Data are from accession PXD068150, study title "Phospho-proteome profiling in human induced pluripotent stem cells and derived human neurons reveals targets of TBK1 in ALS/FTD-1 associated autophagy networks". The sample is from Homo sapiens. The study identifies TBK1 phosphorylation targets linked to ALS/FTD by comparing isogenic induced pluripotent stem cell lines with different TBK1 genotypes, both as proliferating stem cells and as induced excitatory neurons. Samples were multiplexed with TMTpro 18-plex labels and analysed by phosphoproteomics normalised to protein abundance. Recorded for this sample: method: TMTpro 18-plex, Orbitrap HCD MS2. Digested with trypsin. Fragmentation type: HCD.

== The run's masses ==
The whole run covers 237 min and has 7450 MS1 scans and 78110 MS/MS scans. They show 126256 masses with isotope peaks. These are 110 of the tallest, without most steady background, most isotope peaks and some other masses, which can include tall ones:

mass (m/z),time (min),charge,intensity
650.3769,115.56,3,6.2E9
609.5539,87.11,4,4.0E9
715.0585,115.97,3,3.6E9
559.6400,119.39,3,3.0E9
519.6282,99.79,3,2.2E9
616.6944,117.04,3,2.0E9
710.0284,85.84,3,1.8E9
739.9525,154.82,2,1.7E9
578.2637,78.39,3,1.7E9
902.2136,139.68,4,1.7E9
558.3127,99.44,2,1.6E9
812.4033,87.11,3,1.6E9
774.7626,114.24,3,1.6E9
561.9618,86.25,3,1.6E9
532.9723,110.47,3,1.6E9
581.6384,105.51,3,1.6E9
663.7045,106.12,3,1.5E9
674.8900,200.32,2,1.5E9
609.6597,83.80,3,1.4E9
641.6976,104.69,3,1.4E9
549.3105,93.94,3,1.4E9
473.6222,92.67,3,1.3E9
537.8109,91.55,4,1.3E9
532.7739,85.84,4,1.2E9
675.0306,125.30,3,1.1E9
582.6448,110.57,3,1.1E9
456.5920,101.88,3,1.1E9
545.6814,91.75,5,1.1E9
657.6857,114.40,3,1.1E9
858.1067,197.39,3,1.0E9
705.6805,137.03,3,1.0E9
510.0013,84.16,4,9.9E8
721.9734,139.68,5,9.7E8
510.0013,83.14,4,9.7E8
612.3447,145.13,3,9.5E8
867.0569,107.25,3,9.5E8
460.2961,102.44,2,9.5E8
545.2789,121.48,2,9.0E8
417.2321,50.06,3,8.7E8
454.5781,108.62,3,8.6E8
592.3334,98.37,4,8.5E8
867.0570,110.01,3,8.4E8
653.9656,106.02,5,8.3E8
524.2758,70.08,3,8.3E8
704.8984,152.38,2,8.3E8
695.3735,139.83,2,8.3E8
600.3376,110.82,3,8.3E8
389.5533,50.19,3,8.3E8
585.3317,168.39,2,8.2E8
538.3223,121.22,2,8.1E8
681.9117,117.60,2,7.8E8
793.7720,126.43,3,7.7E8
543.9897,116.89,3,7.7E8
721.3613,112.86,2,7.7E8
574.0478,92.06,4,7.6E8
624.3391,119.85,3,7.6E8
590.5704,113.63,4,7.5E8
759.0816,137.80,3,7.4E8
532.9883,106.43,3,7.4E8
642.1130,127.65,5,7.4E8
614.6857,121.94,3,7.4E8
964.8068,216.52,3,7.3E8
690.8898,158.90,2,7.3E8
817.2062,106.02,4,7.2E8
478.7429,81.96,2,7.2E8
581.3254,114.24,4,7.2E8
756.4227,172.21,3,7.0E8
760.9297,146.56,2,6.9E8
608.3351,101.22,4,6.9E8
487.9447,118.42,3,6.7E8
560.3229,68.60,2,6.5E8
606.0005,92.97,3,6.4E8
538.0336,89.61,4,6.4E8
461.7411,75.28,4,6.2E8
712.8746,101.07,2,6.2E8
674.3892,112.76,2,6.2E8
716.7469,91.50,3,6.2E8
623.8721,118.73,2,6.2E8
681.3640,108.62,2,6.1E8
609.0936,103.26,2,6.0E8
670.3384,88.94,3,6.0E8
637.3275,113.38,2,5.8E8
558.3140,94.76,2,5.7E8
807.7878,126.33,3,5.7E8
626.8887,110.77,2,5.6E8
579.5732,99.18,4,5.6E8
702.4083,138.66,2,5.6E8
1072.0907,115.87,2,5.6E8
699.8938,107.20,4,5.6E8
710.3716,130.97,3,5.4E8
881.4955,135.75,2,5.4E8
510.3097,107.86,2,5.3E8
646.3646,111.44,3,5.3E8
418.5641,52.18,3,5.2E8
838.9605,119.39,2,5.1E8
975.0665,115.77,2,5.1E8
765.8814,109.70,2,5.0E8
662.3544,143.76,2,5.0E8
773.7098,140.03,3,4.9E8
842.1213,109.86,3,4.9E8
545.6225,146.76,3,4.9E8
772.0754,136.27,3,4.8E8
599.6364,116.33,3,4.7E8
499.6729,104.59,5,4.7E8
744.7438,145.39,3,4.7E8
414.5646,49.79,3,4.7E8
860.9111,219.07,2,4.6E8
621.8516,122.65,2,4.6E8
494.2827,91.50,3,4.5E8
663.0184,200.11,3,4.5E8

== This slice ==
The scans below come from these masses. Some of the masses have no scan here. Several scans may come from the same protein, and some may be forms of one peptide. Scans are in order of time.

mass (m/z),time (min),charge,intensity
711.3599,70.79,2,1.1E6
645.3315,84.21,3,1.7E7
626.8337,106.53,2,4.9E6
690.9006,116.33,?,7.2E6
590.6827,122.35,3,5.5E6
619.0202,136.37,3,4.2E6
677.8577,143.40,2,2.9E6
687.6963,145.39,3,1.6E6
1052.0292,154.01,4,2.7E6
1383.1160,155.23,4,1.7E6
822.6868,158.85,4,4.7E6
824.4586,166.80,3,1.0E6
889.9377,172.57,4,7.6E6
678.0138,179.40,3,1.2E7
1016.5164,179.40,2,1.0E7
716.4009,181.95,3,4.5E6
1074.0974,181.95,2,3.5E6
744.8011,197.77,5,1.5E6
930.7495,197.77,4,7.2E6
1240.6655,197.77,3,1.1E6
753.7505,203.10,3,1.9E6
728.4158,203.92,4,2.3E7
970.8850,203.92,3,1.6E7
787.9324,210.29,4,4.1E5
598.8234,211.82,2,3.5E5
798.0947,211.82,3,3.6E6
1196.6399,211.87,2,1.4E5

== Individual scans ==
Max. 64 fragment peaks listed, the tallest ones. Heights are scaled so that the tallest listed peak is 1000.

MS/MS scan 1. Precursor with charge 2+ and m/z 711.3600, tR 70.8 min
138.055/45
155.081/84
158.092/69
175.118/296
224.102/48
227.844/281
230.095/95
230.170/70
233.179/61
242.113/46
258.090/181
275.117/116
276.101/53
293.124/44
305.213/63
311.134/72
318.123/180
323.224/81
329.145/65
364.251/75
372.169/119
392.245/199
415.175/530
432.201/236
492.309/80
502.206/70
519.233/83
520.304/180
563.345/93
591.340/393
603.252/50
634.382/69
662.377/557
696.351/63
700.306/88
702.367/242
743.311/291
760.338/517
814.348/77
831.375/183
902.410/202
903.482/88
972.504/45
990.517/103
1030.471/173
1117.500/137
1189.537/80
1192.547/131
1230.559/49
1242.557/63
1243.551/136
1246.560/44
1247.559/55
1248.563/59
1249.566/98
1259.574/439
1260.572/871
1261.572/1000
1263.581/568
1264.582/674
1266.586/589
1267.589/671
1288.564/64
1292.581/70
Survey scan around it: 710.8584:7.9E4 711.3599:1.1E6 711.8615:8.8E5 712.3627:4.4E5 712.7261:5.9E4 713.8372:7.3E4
Ion assignments: 175.118 = y1 +R, 432.201 = y3 +PC[+57.0215], 519.233 = y4 +S, 760.338 = y7 +PGS, 831.375 = y8 +A, 902.410 = y9 +A, 1030.471 = y10 +Q, 392.245 = b1 +[+304.2071]-S, 520.304 = b2 +Q, 591.340 = b3 +A, 662.377 = b4 +A, 903.482 = b7 +PGS, 990.517 = b8 +S, 158.092 = y1-NH3, 318.123 = y2-NH3, 415.175 = y3-NH3, 502.206 = y4-NH3, 743.311 = y7-NH3, 814.348 = y8-NH3, 972.504 = b8-H2O, 364.251 = a1, 492.309 = a2, 563.345 = a3, 634.382 = a4, 224.102 = int. PGS-H2O, 242.113 = int. PGS, 329.145 = int. PGSS, 305.213 = whole tag
Rank 1: [+304.2071]-SQAAPGSSPC[+57.0215]R (prob. 0.99)

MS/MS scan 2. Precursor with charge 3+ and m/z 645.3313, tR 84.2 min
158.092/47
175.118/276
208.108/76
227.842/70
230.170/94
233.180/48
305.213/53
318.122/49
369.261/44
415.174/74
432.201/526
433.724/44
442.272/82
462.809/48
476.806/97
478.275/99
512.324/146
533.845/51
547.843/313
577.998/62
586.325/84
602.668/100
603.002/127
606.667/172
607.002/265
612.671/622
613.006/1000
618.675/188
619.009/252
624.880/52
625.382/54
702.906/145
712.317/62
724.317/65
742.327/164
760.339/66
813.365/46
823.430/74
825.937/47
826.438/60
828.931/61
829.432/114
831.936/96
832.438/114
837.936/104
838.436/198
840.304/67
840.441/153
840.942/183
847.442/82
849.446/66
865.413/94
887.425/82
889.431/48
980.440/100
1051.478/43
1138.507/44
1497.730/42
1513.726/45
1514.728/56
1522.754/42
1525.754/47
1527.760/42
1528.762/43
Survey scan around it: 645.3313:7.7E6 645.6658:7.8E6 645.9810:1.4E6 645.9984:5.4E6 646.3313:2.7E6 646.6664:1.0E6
Ion assignments: 175.118 = y1 +R, 432.201 = y3 +PC[+57.0215], 840.304 = y7, 369.261 = b1++ +[+304.2071]-K[+304.2071], 476.806 = b3++ +SQ, 512.324 = b4++ +A, 547.843 = b5++ +A, 624.880 = b7++ +PG, 158.092 = y1-NH3, 318.122 = y2-NH3, 415.174 = y3-NH3, 742.327 = y7-H3PO4, 813.365 = y8-H3PO4, 702.906 = b9-H3PO4++, 612.671 = parent-H3PO4+++, 305.213 = whole tag, 613.006 = parent-H3PO4+++ 13C, 625.382 = b7++ 13C
Rank 1: [+304.2071]-K[+304.2071]SQAAPGSS[+79.9663]PC[+57.0215]R (prob. 0.90); else [+304.2071]-K[+304.2071]SQAAPGS[+79.9663]SPC[+57.0215]R (prob. 0.10)
Localization is not certain.
Looks chimeric with: [+304.2071]-HSGPNSADSANDGFVR [z=3] - 478.275 = y4, 586.325 = b3, 865.413 = y8, 980.440 = y9, 1051.478 = y10, 1138.507 = y11

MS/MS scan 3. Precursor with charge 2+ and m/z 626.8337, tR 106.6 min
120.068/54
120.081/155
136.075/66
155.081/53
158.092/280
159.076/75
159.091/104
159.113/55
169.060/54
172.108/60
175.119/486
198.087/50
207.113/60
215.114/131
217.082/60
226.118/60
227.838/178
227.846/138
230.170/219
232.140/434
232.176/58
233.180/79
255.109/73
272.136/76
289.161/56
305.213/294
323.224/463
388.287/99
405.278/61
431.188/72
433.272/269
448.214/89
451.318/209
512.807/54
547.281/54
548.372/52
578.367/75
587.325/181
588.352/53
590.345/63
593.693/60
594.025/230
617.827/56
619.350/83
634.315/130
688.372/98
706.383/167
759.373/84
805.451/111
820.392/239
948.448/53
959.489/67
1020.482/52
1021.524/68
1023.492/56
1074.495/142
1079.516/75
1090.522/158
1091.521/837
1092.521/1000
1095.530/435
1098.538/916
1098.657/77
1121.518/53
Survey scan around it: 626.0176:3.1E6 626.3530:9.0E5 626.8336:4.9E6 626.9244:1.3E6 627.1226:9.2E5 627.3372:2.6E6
Ion assignments: 175.119 = y1 +R, 232.140 = y2 +G, 448.214 = y4 +SE, 547.281 = y5 +V, 634.315 = y6 +S, 820.392 = y7 +W, 433.272 = b1 +[+304.2071]-Q, 619.350 = b2 +W, 706.383 = b3 +S, 805.451 = b4 +V, 1021.524 = b6 +SE, 158.092 = y1-NH3, 215.114 = y2-NH3, 431.188 = y4-NH3, 688.372 = b3-H2O, 405.278 = a1, 617.827 = parent-H2O++, 159.091 = Imm-W, 305.213 = whole tag
Rank 1: [+304.2071]-QWSVSEGR (prob. 0.99)

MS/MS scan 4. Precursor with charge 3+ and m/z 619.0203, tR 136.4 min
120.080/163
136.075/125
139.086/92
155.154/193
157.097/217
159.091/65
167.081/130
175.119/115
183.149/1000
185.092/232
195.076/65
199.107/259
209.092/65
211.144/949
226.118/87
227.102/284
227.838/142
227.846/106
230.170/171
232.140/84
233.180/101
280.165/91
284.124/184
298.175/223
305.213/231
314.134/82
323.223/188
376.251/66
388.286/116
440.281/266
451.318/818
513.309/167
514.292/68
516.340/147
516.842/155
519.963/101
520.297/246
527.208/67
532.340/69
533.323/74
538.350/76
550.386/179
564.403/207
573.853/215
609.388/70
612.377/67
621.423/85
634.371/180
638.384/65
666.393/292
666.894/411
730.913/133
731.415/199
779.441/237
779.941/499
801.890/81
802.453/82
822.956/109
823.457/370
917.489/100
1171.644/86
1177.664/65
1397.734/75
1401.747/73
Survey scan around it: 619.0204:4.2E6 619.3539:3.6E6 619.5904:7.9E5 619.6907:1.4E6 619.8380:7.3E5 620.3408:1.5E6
Ion assignments: 451.318 = y1 +K[+304.2071], 550.386 = y2 +V, 533.323 = b2 +[+304.2071]-EV, 634.371 = b3 +T, 917.489 = b6 +PEG, 305.213 = whole tag
Rank 1: [+304.2071]-EVTPEGLQM[+15.9949]VK[+304.2071] (prob. 0.75)

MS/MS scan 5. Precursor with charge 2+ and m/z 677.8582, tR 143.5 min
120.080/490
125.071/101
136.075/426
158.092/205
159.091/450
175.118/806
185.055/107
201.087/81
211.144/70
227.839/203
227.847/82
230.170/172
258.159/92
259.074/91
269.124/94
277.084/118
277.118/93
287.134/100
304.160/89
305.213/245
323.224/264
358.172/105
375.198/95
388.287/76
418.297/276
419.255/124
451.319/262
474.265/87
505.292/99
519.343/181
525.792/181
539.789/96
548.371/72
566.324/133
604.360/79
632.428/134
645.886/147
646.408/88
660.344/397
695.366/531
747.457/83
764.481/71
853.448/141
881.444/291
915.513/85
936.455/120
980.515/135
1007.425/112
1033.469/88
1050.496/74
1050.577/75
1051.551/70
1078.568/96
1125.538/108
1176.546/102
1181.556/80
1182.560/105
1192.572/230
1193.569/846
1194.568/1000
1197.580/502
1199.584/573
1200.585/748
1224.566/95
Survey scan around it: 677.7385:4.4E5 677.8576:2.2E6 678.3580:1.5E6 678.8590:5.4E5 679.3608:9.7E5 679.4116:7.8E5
Ion assignments: 175.118 = y1 +R, 304.160 = y2 +E, 375.198 = y3 +A, 474.265 = y4 +V, 660.344 = y5 +W, 936.455 = y7 +FE, 419.255 = b1 +[+304.2071]-N, 566.324 = b2 +F, 695.366 = b3 +E, 881.444 = b4 +W, 980.515 = b5 +V, 1051.551 = b6 +A, 158.092 = y1-NH3, 287.134 = y2-NH3, 358.172 = y3-NH3, 853.448 = a4, 120.080 = Imm-F, 159.091 = Imm-W, 305.213 = whole tag
Rank 1: [+304.2071]-NFEWVAER (prob. 0.99)

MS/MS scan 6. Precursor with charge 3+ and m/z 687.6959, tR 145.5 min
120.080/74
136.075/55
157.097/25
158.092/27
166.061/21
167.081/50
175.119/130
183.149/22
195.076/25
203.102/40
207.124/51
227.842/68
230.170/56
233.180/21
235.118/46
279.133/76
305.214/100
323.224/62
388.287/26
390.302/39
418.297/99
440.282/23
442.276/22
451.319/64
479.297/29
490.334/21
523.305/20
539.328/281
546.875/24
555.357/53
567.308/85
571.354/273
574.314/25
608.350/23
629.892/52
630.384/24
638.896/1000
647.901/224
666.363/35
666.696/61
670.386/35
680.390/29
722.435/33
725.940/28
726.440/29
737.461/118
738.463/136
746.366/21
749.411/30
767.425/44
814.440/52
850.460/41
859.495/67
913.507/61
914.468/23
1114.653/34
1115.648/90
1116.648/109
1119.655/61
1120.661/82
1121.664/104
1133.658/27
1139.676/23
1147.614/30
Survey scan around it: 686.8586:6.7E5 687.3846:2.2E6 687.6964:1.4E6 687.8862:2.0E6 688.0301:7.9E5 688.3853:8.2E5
Ion assignments: 175.119 = y1 +R, 571.354 = y5, 814.440 = y7 +QD, 913.507 = y8 +V, 1147.614 = y10 +PH, 574.314 = y10++, 567.308 = b2 +[+304.2071]-FD, 680.390 = b3 +L, 767.425 = b4 +S, 914.468 = b5 +M[+15.9949], 158.092 = y1-NH3, 749.411 = b4-H2O, 850.460 = b5-CH4SO, 666.363 = parent-CH4SO+++, 120.080 = Imm-F, 305.214 = whole tag, 666.696 = parent-CH4SO+++ 13C
Rank 1: [+304.2071]-FDLSM[+15.9949]PHVQDPSLVR (prob. 0.99)

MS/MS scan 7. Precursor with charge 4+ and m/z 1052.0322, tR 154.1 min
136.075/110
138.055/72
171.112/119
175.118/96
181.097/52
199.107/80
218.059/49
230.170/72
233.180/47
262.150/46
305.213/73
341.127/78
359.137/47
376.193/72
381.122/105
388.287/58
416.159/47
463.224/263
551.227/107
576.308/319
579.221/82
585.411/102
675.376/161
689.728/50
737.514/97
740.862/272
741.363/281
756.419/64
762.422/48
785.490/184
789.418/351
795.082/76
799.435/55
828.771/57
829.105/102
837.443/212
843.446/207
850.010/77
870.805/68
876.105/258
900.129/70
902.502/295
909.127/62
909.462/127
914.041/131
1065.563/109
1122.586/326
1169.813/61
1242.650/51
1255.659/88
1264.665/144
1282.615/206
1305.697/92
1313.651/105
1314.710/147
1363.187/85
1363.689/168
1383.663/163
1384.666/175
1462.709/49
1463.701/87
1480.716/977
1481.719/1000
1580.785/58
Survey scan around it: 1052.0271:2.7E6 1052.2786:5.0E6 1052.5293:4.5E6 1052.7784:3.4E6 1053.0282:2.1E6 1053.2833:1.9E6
Ion assignments: 175.118 = y1 +R, 262.150 = y2 +S, 376.193 = y3 +N, 463.224 = y4 +S, 576.308 = y5 +L, 675.376 = y6 +V, 789.418 = y7 +N, 902.502 = y8 +L, 1065.563 = y9 +Y, 1122.586 = y10 +G, 1282.615 = y11 +C[+57.0215], 1383.663 = y12 +T, 1480.716 = y13 +P, 740.862 = y13++, 737.514 = b1 +[+304.2071]-K[+304.2071], 1169.813 = b2 +K[+304.2071], 585.411 = b2++, 785.490 = b6++, 850.010 = b7++ +E, 914.041 = b8++ +Q, 1313.651 = b15++, 876.105 = b15+++, 1363.187 = b16++ +V, 909.127 = b16+++, 1462.709 = y13-H2O, 1463.701 = y13-NH3, 1264.665 = b15-H3PO4++, 171.112 = int. PT-CO, 181.097 = int. PT-H2O, 199.107 = int. PT, 218.059 = int. C[+57.0215]G, 341.127 = int. PTC[+57.0215]-H2O, 359.137 = int. PTC[+57.0215], 381.122 = int. C[+57.0215]GY, 416.159 = int. PTC[+57.0215]G, 579.221 = int. PTC[+57.0215]GY, 136.075 = Imm-Y, 305.213 = whole tag, 741.363 = y13++ 13C, 909.462 = b16+++ 13C, 1363.689 = b16++ 13C, 1384.666 = y12 13C, 1481.719 = y13 13C
Rank 1: [+304.2071]-K[+304.2071]K[+304.2071]PSTDEQTSS[+79.9663]AEEDVPTC[+57.0215]GYLNVLSNSR (prob. 0.40); else [+304.2071]-K[+304.2071]K[+304.2071]PSTDEQTS[+79.9663]SAEEDVPTC[+57.0215]GYLNVLSNSR (prob. 0.40); else [+304.2071]-K[+304.2071]K[+304.2071]PSTDEQT[+79.9663]SSAEEDVPTC[+57.0215]GYLNVLSNSR (prob. 0.15)
Localization is not certain.

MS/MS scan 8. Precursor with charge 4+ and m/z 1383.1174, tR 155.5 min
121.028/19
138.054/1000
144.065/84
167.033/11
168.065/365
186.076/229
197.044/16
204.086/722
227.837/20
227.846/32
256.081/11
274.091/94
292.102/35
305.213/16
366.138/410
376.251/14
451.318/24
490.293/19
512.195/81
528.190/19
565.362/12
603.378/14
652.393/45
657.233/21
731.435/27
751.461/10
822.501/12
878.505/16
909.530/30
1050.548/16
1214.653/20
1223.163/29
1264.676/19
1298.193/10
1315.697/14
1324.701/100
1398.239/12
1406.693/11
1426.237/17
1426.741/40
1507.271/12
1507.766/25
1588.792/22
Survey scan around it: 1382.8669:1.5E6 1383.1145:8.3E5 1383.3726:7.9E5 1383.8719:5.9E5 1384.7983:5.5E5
Ion assignments: 451.318 = y1 +K[+304.2071], 565.362 = y2 +N, 652.393 = y3 +S, 751.461 = y4 +V, 822.501 = y5 +A, 909.530 = y6 +S, 376.251 = b1 +[+304.2071]-A, 490.293 = b2 +N, 603.378 = b3 +I, 731.435 = b4 +Q, 878.505 = b5 +F, 1050.548 = b7 +GD, 1406.693 = b11-NH3, 138.054 = oxonium HexNAc fragment, 144.065 = oxonium HexNAc fragment, 168.065 = oxonium HexNAc-2H2O, 186.076 = oxonium HexNAc-H2O, 204.086 = oxonium HexNAc, 274.091 = oxonium NeuAc-H2O, 292.102 = oxonium NeuAc, 366.138 = oxonium HexHexNAc, 512.195 = oxonium HexHexNAcFuc, 528.190 = oxonium Hex2HexNAc, 657.233 = oxonium HexHexNAcNeuAc, 1223.163 = Y0++, 1324.701 = Y1++, 1426.237 = Y2++, 1507.271 = Y3++, 305.213 = whole tag, 1426.741 = Y2++ 13C, 1507.766 = Y3++ 13C
Rank 1: [+304.2071]-ANIQFGDNGTTISAVSNK[+304.2071] plus an N-glycan near 3082 Da; its composition is open, taking the precursor as the M+2 isotope peak (prob. 0.90)

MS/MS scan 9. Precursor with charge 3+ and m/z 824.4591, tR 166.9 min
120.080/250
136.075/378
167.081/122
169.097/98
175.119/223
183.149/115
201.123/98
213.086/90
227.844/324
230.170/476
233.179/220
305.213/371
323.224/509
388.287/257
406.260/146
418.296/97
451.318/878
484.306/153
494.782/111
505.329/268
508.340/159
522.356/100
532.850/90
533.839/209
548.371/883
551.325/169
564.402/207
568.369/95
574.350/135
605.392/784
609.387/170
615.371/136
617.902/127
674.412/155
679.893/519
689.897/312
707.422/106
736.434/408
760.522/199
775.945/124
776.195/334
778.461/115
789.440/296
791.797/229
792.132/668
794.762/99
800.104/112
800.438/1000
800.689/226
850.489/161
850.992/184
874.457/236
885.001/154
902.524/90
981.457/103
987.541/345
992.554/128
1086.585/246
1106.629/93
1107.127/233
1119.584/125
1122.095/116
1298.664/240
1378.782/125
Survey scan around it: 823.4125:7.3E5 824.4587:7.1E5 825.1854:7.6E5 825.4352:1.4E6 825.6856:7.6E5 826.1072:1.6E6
Ion assignments: 451.318 = y1 +K[+304.2071], 508.340 = y2 +G, 605.392 = y3 +P, 406.260 = b1 +[+304.2071]-T, 484.306 = b3++ +K[+304.2071]E, 533.839 = b4++ +V, 615.371 = b5++ +Y, 679.893 = b6++ +E, 736.434 = b7++ +L, 850.489 = b9++ +LD, 674.412 = y4-H3PO4, 789.440 = y5-H3PO4, 902.524 = y6-H3PO4, 885.001 = b10-H3PO4++, 791.797 = parent-H3PO4+++, 136.075 = Imm-Y, 305.213 = whole tag, 850.992 = b9++ 13C
Rank 1: [+304.2071]-TK[+304.2071]EVYELLDS[+79.9663]PGK[+304.2071] (prob. 0.99)

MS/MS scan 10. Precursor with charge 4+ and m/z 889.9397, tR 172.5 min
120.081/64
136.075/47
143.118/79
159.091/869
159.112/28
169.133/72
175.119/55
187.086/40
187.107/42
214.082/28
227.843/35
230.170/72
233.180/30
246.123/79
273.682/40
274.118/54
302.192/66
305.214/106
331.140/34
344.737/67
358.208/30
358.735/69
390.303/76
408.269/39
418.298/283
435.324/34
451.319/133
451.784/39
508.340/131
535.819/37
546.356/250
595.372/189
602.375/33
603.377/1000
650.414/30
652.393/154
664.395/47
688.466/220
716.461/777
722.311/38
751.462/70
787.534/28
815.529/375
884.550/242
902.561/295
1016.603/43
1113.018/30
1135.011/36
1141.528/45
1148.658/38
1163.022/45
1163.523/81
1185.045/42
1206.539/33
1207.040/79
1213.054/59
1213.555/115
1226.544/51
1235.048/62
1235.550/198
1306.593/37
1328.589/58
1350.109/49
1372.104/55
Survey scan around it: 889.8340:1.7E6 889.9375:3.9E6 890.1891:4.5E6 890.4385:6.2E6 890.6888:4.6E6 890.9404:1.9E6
Ion assignments: none made
Rank 1: no confident match

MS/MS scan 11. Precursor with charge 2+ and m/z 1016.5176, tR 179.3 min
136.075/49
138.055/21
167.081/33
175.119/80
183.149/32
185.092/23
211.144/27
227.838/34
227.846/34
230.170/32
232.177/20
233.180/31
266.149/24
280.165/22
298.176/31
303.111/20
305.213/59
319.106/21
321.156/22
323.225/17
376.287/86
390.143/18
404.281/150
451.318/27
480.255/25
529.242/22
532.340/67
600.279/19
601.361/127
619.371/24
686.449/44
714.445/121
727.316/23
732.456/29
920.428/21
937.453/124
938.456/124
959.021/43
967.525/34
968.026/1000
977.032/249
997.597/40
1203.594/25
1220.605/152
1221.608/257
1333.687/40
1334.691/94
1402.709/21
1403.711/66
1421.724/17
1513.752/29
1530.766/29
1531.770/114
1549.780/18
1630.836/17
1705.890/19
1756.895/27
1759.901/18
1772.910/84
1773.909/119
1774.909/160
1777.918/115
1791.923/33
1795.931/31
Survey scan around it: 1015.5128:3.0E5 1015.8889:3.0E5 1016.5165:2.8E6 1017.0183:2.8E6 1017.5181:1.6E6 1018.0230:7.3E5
Ion assignments: 175.119 = y1 +R, 480.255 = y4 +AAY, 727.316 = y6 +SC[+57.0215], 937.453 = y8 +PL, 1220.605 = y11 +PSV, 1333.687 = y12 +L, 404.281 = b1 +[+304.2071]-V, 532.340 = b2 +Q, 321.156 = y2-NH3, 920.428 = y8-NH3, 1402.709 = y13-H3PO4, 1530.766 = y14-H3PO4, 601.361 = b3-H3PO4, 714.445 = b4-H3PO4, 997.597 = b7-H3PO4, 376.287 = a1, 967.525 = parent-H3PO4++, 280.165 = int. LPS-H2O, 298.176 = int. LPS, 303.111 = int. C[+57.0215]AA, 319.106 = int. SC[+57.0215]A, 390.143 = int. SC[+57.0215]AA, 529.242 = int. PLSC[+57.0215]A, 600.279 = int. PLSC[+57.0215]AA, 136.075 = Imm-Y, 305.213 = whole tag, 938.456 = y8 13C
Rank 1: [+304.2071]-VQS[+79.9663]LPSVPLSC[+57.0215]AAYR (prob. 0.99)

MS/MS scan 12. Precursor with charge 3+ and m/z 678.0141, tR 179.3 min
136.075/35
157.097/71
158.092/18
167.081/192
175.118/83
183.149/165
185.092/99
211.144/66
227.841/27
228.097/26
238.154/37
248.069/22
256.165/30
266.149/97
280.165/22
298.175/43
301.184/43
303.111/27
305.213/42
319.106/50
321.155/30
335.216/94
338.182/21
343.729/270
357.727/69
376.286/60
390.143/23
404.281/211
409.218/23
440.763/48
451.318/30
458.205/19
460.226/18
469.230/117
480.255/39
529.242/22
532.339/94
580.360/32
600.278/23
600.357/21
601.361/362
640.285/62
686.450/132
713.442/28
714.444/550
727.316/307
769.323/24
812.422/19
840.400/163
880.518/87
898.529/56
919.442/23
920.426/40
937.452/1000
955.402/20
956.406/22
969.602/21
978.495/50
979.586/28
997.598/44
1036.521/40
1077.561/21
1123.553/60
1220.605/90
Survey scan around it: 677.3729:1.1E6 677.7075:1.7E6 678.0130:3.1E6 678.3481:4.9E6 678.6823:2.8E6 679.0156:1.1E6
Same neutral mass as scan 11, in a different charge state and at about the same time. The peaks in common include that scan's b1, b2, y1, y4, y6, y8 and y11.
Ion assignments: 175.118 = y1 +R, 338.182 = y2 +Y, 409.218 = y3 +A, 480.255 = y4 +A, 640.285 = y5 +C[+57.0215], 727.316 = y6 +S, 840.400 = y7 +L, 937.452 = y8 +P, 469.230 = y8++, 1036.521 = y9 +V, 1123.553 = y10 +S, 1220.605 = y11 +P, 404.281 = b1 +[+304.2071]-V, 532.339 = b2 +Q, 812.422 = b4 +S[+79.9663]L, 158.092 = y1-NH3, 321.155 = y2-NH3, 919.442 = y8-H2O, 920.426 = y8-NH3, 460.226 = y8-H2O++, 601.361 = b3-H3PO4, 714.444 = b4-H3PO4, 898.529 = b6-H3PO4, 978.495 = b6-H2O, 997.598 = b7-H3PO4, 1077.561 = b7-H2O, 376.286 = a1, 157.097 = int. PS-CO, 167.081 = int. PS-H2O, 183.149 = int. LP-CO, 185.092 = int. PS, 211.144 = int. LP, 248.069 = int. SC[+57.0215], 280.165 = int. LPS-H2O, 298.175 = int. LPS, 303.111 = int. C[+57.0215]AA, 319.106 = int. SC[+57.0215]A, 390.143 = int. SC[+57.0215]AA, 458.205 = int. PLSC[+57.0215], 529.242 = int. PLSC[+57.0215]A, 600.278 = int. PLSC[+57.0215]AA, 136.075 = Imm-Y, 305.213 = whole tag
Rank 1: [+304.2071]-VQS[+79.9663]LPSVPLSC[+57.0215]AAYR (prob. 0.99)

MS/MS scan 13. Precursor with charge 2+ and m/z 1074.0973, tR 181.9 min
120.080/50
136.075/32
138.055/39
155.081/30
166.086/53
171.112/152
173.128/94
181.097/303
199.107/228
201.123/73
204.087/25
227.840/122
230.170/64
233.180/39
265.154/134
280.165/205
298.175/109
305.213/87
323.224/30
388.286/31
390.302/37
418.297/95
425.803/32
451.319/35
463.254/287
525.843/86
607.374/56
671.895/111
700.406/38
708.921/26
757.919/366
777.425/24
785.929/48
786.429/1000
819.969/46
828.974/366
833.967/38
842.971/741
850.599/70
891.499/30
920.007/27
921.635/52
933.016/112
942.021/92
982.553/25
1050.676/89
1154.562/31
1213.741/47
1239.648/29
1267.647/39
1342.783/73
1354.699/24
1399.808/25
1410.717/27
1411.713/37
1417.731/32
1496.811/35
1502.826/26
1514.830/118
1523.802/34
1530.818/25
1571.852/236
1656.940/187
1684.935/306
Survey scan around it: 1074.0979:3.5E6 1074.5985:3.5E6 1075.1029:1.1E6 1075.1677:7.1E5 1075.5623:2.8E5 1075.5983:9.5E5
Ion assignments: 166.086 = y1 +F, 265.154 = y2 +V, 463.254 = y4 +PT, 418.297 = b1 +[+304.2071]-I, 850.599 = b2 +K[+304.2071], 921.635 = b3 +A, 1050.676 = b4 +E, 1213.741 = b5 +Y, 1342.783 = b6 +E, 1399.808 = b7 +G, 700.406 = b7++, 1514.830 = b8 +D, 757.919 = b8++, 1571.852 = b9 +G, 786.429 = b9++, 1684.935 = b10 +I, 842.971 = b10++, 891.499 = b11++ +P, 942.021 = b12++ +T, 1496.811 = b8-H2O, 777.425 = b9-H2O++, 833.967 = b10-H2O++, 933.016 = b12-H2O++, 982.553 = b13-H2O++, 390.302 = a1, 1656.940 = a10, 171.112 = int. GI, 173.128 = int. TV-CO, 181.097 = int. PT-H2O, 199.107 = int. PT, 201.123 = int. TV, 280.165 = int. PTV-H2O, 298.175 = int. PTV, 120.080 = Imm-F, 136.075 = Imm-Y, 305.213 = whole tag
Rank 1: [+304.2071]-IK[+304.2071]AEYEGDGIPTVF (prob. 0.99)

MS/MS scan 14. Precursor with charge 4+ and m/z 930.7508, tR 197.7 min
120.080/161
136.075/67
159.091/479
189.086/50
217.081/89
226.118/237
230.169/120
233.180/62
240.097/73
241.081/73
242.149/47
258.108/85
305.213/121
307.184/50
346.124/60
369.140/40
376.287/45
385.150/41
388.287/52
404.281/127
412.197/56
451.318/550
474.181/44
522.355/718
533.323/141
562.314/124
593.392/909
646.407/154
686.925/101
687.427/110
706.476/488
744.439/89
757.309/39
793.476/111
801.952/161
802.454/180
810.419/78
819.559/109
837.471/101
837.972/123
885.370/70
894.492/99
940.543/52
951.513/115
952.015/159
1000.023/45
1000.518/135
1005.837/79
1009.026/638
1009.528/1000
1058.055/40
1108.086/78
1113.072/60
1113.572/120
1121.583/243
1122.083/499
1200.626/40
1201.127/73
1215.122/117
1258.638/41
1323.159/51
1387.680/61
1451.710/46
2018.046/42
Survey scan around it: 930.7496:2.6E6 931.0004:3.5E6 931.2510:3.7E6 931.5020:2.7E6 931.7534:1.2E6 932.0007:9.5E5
Ion assignments: 451.318 = y1 +K[+304.2071], 522.355 = y2 +A, 593.392 = y3 +A, 706.476 = y4 +I, 819.559 = y5 +L, 404.281 = b1 +[+304.2071]-V, 533.323 = b2 +E, 646.407 = b3 +L, 793.476 = b4 +F, 940.543 = b5 +F, 686.925 = b6++ +K[+304.2071], 744.439 = b7++ +D, 801.952 = b8++ +D, 837.471 = b9++ +A, 894.492 = b10++ +N, 951.513 = b11++ +N, 1009.026 = b12++ +D, 1121.583 = b14++ +PQ, 1000.023 = b12-H2O++, 1000.518 = b12-NH3++, 1113.072 = b14-NH3++, 376.287 = a1, 189.086 = int. SE-CO, 217.081 = int. SE, 226.118 = int. PQ, 240.097 = int. EQ-H2O, 242.149 = int. QL, 258.108 = int. EQ, 346.124 = int. SEE, 412.197 = int. PQW, 474.181 = int. SEEQ, 757.309 = int. PQWSEE, 120.080 = Imm-F, 159.091 = Imm-W, 305.213 = whole tag, 687.427 = b6++ 13C, 802.454 = b8++ 13C, 837.972 = b9++ 13C, 952.015 = b11++ 13C, 1009.528 = b12++ 13C, 1113.572 = b14-NH3++ 13C, 1122.083 = b14++ 13C
Rank 1: [+304.2071]-VELFFK[+304.2071]DDANNDPQWSEEQLIAAK[+304.2071] (prob. 0.99)

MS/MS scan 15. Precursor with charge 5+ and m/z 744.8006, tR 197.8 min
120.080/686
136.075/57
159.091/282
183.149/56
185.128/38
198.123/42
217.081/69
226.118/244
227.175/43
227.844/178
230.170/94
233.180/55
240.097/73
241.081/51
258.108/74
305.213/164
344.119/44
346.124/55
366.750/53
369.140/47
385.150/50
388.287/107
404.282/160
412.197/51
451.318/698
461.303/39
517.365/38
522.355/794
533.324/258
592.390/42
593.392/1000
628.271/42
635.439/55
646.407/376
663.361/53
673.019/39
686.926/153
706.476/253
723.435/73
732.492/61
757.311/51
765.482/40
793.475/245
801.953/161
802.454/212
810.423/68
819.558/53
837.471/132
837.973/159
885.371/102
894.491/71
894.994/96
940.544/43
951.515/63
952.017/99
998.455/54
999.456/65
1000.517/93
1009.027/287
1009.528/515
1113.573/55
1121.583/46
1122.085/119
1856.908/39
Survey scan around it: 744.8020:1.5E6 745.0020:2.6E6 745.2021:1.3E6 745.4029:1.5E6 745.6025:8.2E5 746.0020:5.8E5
The same neutral mass as scan 14, at another charge and at about the same time. Recurring here: that scan's b11++, b12++, b14++, y1, y2, y3, y4 and y5.
Ion assignments: 451.318 = y1 +K[+304.2071], 522.355 = y2 +A, 593.392 = y3 +A, 706.476 = y4 +I, 819.558 = y5 +L, 404.282 = b1 +[+304.2071]-V, 533.324 = b2 +E, 646.407 = b3 +L, 793.475 = b4 +F, 940.544 = b5 +F, 686.926 = b6++ +K[+304.2071], 801.953 = b8++ +DD, 837.471 = b9++ +A, 894.491 = b10++ +N, 951.515 = b11++ +N, 1009.027 = b12++ +D, 1121.583 = b14++ +PQ, 1000.517 = b12-NH3++, 765.482 = a4, 185.128 = int. IA, 198.123 = int. PQ-CO, 217.081 = int. SE, 226.118 = int. PQ, 227.175 = int. LI, 240.097 = int. EQ-H2O, 258.108 = int. EQ, 344.119 = int. NND, 346.124 = int. SEE, 412.197 = int. PQW, 628.271 = int. PQWSE, 663.361 = int. K[+304.2071]DD, 757.311 = int. PQWSEE, 120.080 = Imm-F, 159.091 = Imm-W, 305.213 = whole tag, 802.454 = b8++ 13C, 837.973 = b9++ 13C, 894.994 = b10++ 13C, 952.017 = b11++ 13C, 1009.528 = b12++ 13C, 1122.085 = b14++ 13C
Rank 1: [+304.2071]-VELFFK[+304.2071]DDANNDPQWSEEQLIAAK[+304.2071] (prob. 0.99)

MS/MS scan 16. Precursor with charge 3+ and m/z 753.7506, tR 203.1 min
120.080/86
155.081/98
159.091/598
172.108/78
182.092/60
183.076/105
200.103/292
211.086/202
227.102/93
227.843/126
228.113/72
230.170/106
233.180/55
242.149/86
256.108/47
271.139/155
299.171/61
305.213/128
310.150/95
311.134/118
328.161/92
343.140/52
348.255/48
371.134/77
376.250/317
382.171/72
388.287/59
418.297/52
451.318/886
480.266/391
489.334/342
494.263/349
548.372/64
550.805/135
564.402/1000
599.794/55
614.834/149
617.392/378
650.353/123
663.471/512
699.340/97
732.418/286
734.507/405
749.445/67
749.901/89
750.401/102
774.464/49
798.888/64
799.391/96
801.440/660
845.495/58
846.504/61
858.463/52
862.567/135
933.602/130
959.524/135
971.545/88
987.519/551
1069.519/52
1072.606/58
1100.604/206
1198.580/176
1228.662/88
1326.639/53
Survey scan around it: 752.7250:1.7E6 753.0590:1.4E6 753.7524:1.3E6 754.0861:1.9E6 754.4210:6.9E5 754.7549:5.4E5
Ion assignments: 451.318 = y1 +K[+304.2071], 564.402 = y2 +L, 663.471 = y3 +V, 734.507 = y4 +A, 862.567 = y5 +Q, 933.602 = y6 +A, 376.250 = b1 +[+304.2071]-A, 489.334 = b2 +L, 617.392 = b3 +Q, 732.418 = b4 +D, 1198.580 = b7 +S[+79.9663]WL, 1326.639 = b8 +Q, 801.440 = b5-H3PO4, 987.519 = b6-H3PO4, 1100.604 = b7-H3PO4, 1228.662 = b8-H3PO4, 348.255 = a1, 172.108 = int. QA-CO, 200.103 = int. QA, 242.149 = int. LQ, 271.139 = int. AQA, 299.171 = int. QAV, 328.161 = int. QAQ, 159.091 = Imm-W, 305.213 = whole tag
Rank 1: [+304.2071]-ALQDS[+79.9663]WLQAQAVLK[+304.2071] (prob. 0.99)

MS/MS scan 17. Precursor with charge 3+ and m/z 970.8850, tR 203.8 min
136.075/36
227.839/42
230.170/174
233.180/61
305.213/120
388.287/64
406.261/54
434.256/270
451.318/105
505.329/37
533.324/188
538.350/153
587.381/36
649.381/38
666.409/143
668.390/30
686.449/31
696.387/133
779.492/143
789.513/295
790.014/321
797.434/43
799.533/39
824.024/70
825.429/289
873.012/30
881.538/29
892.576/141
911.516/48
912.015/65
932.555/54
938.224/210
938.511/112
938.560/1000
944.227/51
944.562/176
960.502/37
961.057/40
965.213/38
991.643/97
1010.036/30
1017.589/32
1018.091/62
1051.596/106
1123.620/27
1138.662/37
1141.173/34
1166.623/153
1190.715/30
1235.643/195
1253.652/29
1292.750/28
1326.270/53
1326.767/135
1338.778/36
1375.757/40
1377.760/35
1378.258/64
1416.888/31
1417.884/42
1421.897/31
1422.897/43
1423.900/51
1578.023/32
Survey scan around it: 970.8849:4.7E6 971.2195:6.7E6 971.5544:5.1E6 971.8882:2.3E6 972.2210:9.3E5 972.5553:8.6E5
Ion assignments: 451.318 = y1 +K[+304.2071], 538.350 = y2 +S, 666.409 = y3 +Q, 779.492 = y4 +L, 892.576 = y5 +L, 991.643 = y6 +V, 1578.023 = y9 +PGK[+304.2071], 789.513 = y9++, 873.012 = y10++ +S[+79.9663], 434.256 = b1 +[+304.2071]-E, 533.324 = b2 +V, 696.387 = b3 +Y, 825.429 = b4 +E, 938.511 = b5 +L, 1051.596 = b6 +L, 1166.623 = b7 +D, 960.502 = b11++, 1010.036 = b12++ +V, 649.381 = y3-NH3, 824.024 = y10-H3PO4++, 881.538 = y11-H3PO4++, 1235.643 = b8-H3PO4, 911.516 = b11-H3PO4++, 1017.589 = b13-H3PO4++, 406.261 = a1, 505.329 = a2, 668.390 = a3, 797.434 = a4, 938.224 = parent-H3PO4+++, 965.213 = parent-NH3+++, 587.381 = int. PGK[+304.2071], 686.449 = int. PGK[+304.2071]V, 799.533 = int. PGK[+304.2071]VL, 136.075 = Imm-Y, 305.213 = whole tag, 790.014 = y9++ 13C, 912.015 = b11-H3PO4++ 13C, 1018.091 = b13-H3PO4++ 13C
Rank 1: [+304.2071]-EVYELLDS[+79.9663]PGK[+304.2071]VLLQSK[+304.2071] (prob. 0.99)

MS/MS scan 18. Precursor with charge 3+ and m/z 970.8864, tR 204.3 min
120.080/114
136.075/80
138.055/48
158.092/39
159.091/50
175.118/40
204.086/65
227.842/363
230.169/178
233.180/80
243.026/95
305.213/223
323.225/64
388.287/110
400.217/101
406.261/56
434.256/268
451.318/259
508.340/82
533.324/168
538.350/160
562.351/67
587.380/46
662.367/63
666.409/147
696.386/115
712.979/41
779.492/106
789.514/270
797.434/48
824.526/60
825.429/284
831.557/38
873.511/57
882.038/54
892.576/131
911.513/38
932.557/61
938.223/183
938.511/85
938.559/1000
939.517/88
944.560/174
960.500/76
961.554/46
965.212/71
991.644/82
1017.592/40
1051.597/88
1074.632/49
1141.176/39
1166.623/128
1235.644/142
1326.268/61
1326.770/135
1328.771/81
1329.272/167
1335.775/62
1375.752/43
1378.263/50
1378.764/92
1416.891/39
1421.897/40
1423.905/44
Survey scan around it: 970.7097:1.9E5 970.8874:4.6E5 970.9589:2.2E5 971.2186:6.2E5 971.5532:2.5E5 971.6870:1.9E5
Same precursor as scan 17. The peaks in common include scan 17's b11++, y1, y2, y3, y4, y5, y6 and y9++.
Ion assignments: 451.318 = y1 +K[+304.2071], 538.350 = y2 +S, 666.409 = y3 +Q, 779.492 = y4 +L, 892.576 = y5 +L, 991.644 = y6 +V, 789.514 = y9++ +PGK[+304.2071], 434.256 = b1 +[+304.2071]-E, 533.324 = b2 +V, 696.386 = b3 +Y, 825.429 = b4 +E, 938.511 = b5 +L, 1051.597 = b6 +L, 1166.623 = b7 +D, 960.500 = b11++, 1235.644 = b8-H3PO4, 911.513 = b11-H3PO4++, 1017.592 = b13-H3PO4++, 406.261 = a1, 797.434 = a4, 938.223 = parent-H3PO4+++, 965.212 = parent-NH3+++, 587.380 = int. PGK[+304.2071], 136.075 = Imm-Y, 305.213 = whole tag, 939.517 = b5 13C
Rank 1: [+304.2071]-EVYELLDS[+79.9663]PGK[+304.2071]VLLQSK[+304.2071] (prob. 0.99)

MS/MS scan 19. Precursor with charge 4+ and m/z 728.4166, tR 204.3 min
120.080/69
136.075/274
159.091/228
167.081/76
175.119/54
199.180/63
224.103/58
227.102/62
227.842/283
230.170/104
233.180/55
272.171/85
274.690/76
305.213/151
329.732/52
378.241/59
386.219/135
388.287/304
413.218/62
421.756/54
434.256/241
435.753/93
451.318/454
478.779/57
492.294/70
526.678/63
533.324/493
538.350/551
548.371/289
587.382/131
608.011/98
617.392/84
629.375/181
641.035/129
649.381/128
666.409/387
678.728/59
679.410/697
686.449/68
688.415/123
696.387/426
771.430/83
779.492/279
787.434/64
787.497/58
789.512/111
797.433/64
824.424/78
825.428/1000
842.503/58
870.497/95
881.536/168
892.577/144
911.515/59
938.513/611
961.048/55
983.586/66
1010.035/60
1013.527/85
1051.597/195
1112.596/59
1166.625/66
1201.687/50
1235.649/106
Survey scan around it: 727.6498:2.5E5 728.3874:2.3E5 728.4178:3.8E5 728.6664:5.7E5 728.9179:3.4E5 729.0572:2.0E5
Same neutral mass as scan 18, in a different charge state and at about the same time. Shared peaks include that scan's b6, b7, y1, y2, y3, y4, y5 and y9++.
Ion assignments: 451.318 = y1 +K[+304.2071], 538.350 = y2 +S, 666.409 = y3 +Q, 779.492 = y4 +L, 892.577 = y5 +L, 789.512 = y9++, 526.678 = y9+++, 434.256 = b1 +[+304.2071]-E, 533.324 = b2 +V, 696.387 = b3 +Y, 825.428 = b4 +E, 938.513 = b5 +L, 1051.597 = b6 +L, 1166.625 = b7 +D, 1010.035 = b12++, 649.381 = y3-NH3, 881.536 = y11-H3PO4++, 1235.649 = b8-H3PO4, 911.515 = b11-H3PO4++, 961.048 = b12-H3PO4++, 797.433 = a4, 587.382 = int. PGK[+304.2071], 686.449 = int. PGK[+304.2071]V, 136.075 = Imm-Y, 305.213 = whole tag
Rank 1: [+304.2071]-EVYELLDS[+79.9663]PGK[+304.2071]VLLQSK[+304.2071] (prob. 0.99)

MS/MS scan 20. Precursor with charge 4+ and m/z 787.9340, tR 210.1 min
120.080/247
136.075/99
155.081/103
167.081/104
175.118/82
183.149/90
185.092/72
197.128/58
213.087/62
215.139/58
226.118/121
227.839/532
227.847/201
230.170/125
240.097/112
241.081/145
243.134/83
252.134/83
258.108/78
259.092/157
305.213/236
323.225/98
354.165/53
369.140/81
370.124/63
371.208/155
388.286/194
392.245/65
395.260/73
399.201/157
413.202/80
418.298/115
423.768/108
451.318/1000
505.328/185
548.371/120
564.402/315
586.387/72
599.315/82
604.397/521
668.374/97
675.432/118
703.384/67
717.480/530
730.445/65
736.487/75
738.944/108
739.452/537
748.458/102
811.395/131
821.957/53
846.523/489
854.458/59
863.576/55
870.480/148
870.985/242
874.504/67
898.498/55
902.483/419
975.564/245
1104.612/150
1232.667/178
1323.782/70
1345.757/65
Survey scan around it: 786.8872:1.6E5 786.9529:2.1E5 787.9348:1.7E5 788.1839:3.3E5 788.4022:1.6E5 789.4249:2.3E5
Ion assignments: 451.318 = y1 +K[+304.2071], 564.402 = y2 +L, 395.260 = y4++ +PQ, 423.768 = y5++ +G, 703.384 = y10++, 902.483 = y14++, 418.298 = b1 +[+304.2071]-L, 505.328 = b2 +S, 604.397 = b3 +V, 717.480 = b4 +L, 846.523 = b5 +E, 975.564 = b6 +E, 1104.612 = b7 +E, 1232.667 = b8 +Q, 1345.757 = b9 +L, 675.432 = y3-NH3, 870.480 = y14-CH4SO++, 586.387 = b3-H2O, 155.081 = int. PG, 167.081 = int. PS-H2O, 185.092 = int. PS, 215.139 = int. LE-CO, 226.118 = int. PQ, 240.097 = int. EQ-H2O, 241.081 = int. EE-H2O, 243.134 = int. LE, 252.134 = int. PPG, 258.108 = int. EQ, 259.092 = int. EE, 399.201 = int. PPGF, 413.202 = int. PSID, 599.315 = int. PGFPSI, 120.080 = Imm-F, 305.213 = whole tag, 870.985 = y14-CH4SO++ 13C
Rank 1: [+304.2071]-LSVLEEEQLPPGFPSIDM[+15.9949]GPQLK[+304.2071] (prob. 0.99)

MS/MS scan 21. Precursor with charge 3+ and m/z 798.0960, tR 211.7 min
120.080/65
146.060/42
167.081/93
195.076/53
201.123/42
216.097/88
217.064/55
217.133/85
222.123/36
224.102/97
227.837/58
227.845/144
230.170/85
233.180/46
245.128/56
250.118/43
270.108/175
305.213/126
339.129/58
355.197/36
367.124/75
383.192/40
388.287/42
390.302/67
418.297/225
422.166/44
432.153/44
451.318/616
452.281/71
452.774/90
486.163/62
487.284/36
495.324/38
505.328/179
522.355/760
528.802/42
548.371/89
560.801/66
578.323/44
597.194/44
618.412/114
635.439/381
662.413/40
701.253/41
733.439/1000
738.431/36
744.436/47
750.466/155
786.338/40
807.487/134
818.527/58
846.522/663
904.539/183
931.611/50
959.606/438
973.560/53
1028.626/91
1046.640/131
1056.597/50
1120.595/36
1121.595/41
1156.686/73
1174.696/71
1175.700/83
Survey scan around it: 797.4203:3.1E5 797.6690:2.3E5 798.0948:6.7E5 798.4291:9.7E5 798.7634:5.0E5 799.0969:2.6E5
Ion assignments: 451.318 = y1 +K[+304.2071], 522.355 = y2 +A, 635.439 = y3 +L, 750.466 = y4 +D, 807.487 = y5 +G, 904.539 = y6 +P, 452.774 = y6++, 418.297 = b1 +[+304.2071]-L, 505.328 = b2 +S, 618.412 = b3 +L, 733.439 = b4 +D, 846.522 = b5 +L, 959.606 = b6 +L, 1046.640 = b7 +S, 1174.696 = b8 +Q, 973.560 = y7-H3PO4, 487.284 = y7-H3PO4++, 1120.595 = y8-H3PO4, 560.801 = y8-H3PO4++, 1028.626 = b7-H2O, 1156.686 = b8-H2O, 390.302 = a1, 818.527 = a5, 931.611 = a6, 201.123 = int. SL, 216.097 = int. SQ, 270.108 = int. PGD, 383.192 = int. PGDL, 305.213 = whole tag, 1121.595 = y8-H3PO4 13C, 1175.700 = b8 13C
Rank 1: [+304.2071]-LSLDLLSQM[+15.9949]S[+79.9663]PGDLAK[+304.2071] (prob. 0.99)

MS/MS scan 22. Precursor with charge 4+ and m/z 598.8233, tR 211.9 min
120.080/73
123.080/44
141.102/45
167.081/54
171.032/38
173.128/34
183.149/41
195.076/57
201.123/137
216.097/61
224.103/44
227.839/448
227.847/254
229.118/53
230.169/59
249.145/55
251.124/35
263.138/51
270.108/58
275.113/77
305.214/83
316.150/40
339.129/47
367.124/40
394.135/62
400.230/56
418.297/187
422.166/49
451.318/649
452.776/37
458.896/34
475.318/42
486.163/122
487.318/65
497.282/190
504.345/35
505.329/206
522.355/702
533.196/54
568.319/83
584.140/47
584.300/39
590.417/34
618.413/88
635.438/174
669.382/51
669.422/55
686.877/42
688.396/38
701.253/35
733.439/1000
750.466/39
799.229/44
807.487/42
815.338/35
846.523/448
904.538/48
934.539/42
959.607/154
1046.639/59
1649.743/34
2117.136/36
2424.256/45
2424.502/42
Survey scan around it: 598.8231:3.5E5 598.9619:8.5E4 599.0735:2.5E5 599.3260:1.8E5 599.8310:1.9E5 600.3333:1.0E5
Same neutral mass as scan 21, at another charge and at about the same time. The peaks in common include that scan's b7, y1, y2, y3, y4, y5, y6 and y6++.
Ion assignments: 451.318 = y1 +K[+304.2071], 522.355 = y2 +A, 635.438 = y3 +L, 750.466 = y4 +D, 807.487 = y5 +G, 904.538 = y6 +P, 452.776 = y6++, 418.297 = b1 +[+304.2071]-L, 505.329 = b2 +S, 618.413 = b3 +L, 733.439 = b4 +D, 846.523 = b5 +L, 959.607 = b6 +L, 1046.639 = b7 +S, 504.345 = y2-H2O, 487.318 = b2-H2O, 590.417 = a3, 173.128 = int. SL-CO, 201.123 = int. SL, 216.097 = int. SQ, 229.118 = int. LD, 270.108 = int. PGD, 316.150 = int. SLD, 305.214 = whole tag
Rank 1: [+304.2071]-LSLDLLSQM[+15.9949]S[+79.9663]PGDLAK[+304.2071] (prob. 0.98)

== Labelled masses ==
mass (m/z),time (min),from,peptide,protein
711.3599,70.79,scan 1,[+304.2071]-SQAAPGSSPC[+57.0215]R,AFAP1
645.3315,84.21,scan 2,[+304.2071]-K[+304.2071]SQAAPGSS[+79.9663]PC[+57.0215]R (site uncertain),AFAP1
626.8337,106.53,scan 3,[+304.2071]-QWSVSEGR,PLAA
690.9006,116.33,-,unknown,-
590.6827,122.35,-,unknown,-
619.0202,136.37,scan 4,[+304.2071]-EVTPEGLQM[+15.9949]VK[+304.2071] (uncertain),"PAICS, if the peptide is right"
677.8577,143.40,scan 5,[+304.2071]-NFEWVAER,PAICS
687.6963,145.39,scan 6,[+304.2071]-FDLSM[+15.9949]PHVQDPSLVR,PTPRF
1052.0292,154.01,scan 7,[+304.2071]-K[+304.2071]K[+304.2071]PSTDEQTSS[+79.9663]AEEDVPTC[+57.0215]GYLNVLSNSR (site uncertain),AFAP1
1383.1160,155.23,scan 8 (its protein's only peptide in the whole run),"[+304.2071]-ANIQFGDNGTTISAVSNK[+304.2071] plus an N-glycan near 3082 Da; its composition is open, taking the precursor as the M+2 isotope peak",SCARB2 (rests on one peptide)
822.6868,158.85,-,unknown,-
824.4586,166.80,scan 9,[+304.2071]-TK[+304.2071]EVYELLDS[+79.9663]PGK[+304.2071],PAICS
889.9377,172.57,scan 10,unknown,-
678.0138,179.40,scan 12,[+304.2071]-VQS[+79.9663]LPSVPLSC[+57.0215]AAYR,PNPLA2
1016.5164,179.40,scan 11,[+304.2071]-VQS[+79.9663]LPSVPLSC[+57.0215]AAYR,PNPLA2
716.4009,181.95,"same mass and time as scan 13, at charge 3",[+304.2071]-IK[+304.2071]AEYEGDGIPTVF,PAICS
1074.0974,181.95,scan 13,[+304.2071]-IK[+304.2071]AEYEGDGIPTVF,PAICS
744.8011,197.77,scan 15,[+304.2071]-VELFFK[+304.2071]DDANNDPQWSEEQLIAAK[+304.2071],PAICS
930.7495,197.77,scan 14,[+304.2071]-VELFFK[+304.2071]DDANNDPQWSEEQLIAAK[+304.2071],PAICS
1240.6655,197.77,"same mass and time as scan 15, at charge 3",[+304.2071]-VELFFK[+304.2071]DDANNDPQWSEEQLIAAK[+304.2071],PAICS
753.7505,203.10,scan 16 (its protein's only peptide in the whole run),[+304.2071]-ALQDS[+79.9663]WLQAQAVLK[+304.2071],CEP250 (rests on one peptide)
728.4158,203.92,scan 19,[+304.2071]-EVYELLDS[+79.9663]PGK[+304.2071]VLLQSK[+304.2071],PAICS
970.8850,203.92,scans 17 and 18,[+304.2071]-EVYELLDS[+79.9663]PGK[+304.2071]VLLQSK[+304.2071],PAICS
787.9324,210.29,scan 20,[+304.2071]-LSVLEEEQLPPGFPSIDM[+15.9949]GPQLK[+304.2071],PTPRF
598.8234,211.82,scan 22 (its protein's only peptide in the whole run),[+304.2071]-LSLDLLSQM[+15.9949]S[+79.9663]PGDLAK[+304.2071],LRSAM1 (rests on one peptide)
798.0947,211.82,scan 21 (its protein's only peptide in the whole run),[+304.2071]-LSLDLLSQM[+15.9949]S[+79.9663]PGDLAK[+304.2071],LRSAM1 (rests on one peptide)
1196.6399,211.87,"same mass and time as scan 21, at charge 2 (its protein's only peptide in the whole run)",[+304.2071]-LSLDLLSQM[+15.9949]S[+79.9663]PGDLAK[+304.2071],LRSAM1 (rests on one peptide)

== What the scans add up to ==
- Scans 1, 2 and 7: 3 peptides of Actin filament-associated protein 1 (AFAP1, Q8N556). These scans cover residues 333-361 and 703-714 of its 730 residues.
- Scans 5, 9, 13, 14, 15, 17, 18 and 19: 5 peptides of Bifunctional phosphoribosylaminoimidazole carboxylase/phosphoribosylaminoimidazole succinocarboxamide synthetase (PAICS, P22234). These scans cover residues 18-36, 126-149, 248-255 and 312-325 of its 425 residues. Scan 4 may belong here too.
- Scans 6 and 20: 2 peptides of Receptor-type tyrosine-protein phosphatase F (PTPRF, P10586). These scans cover residues 122-144 and 1116-1130 of its 1907 residues.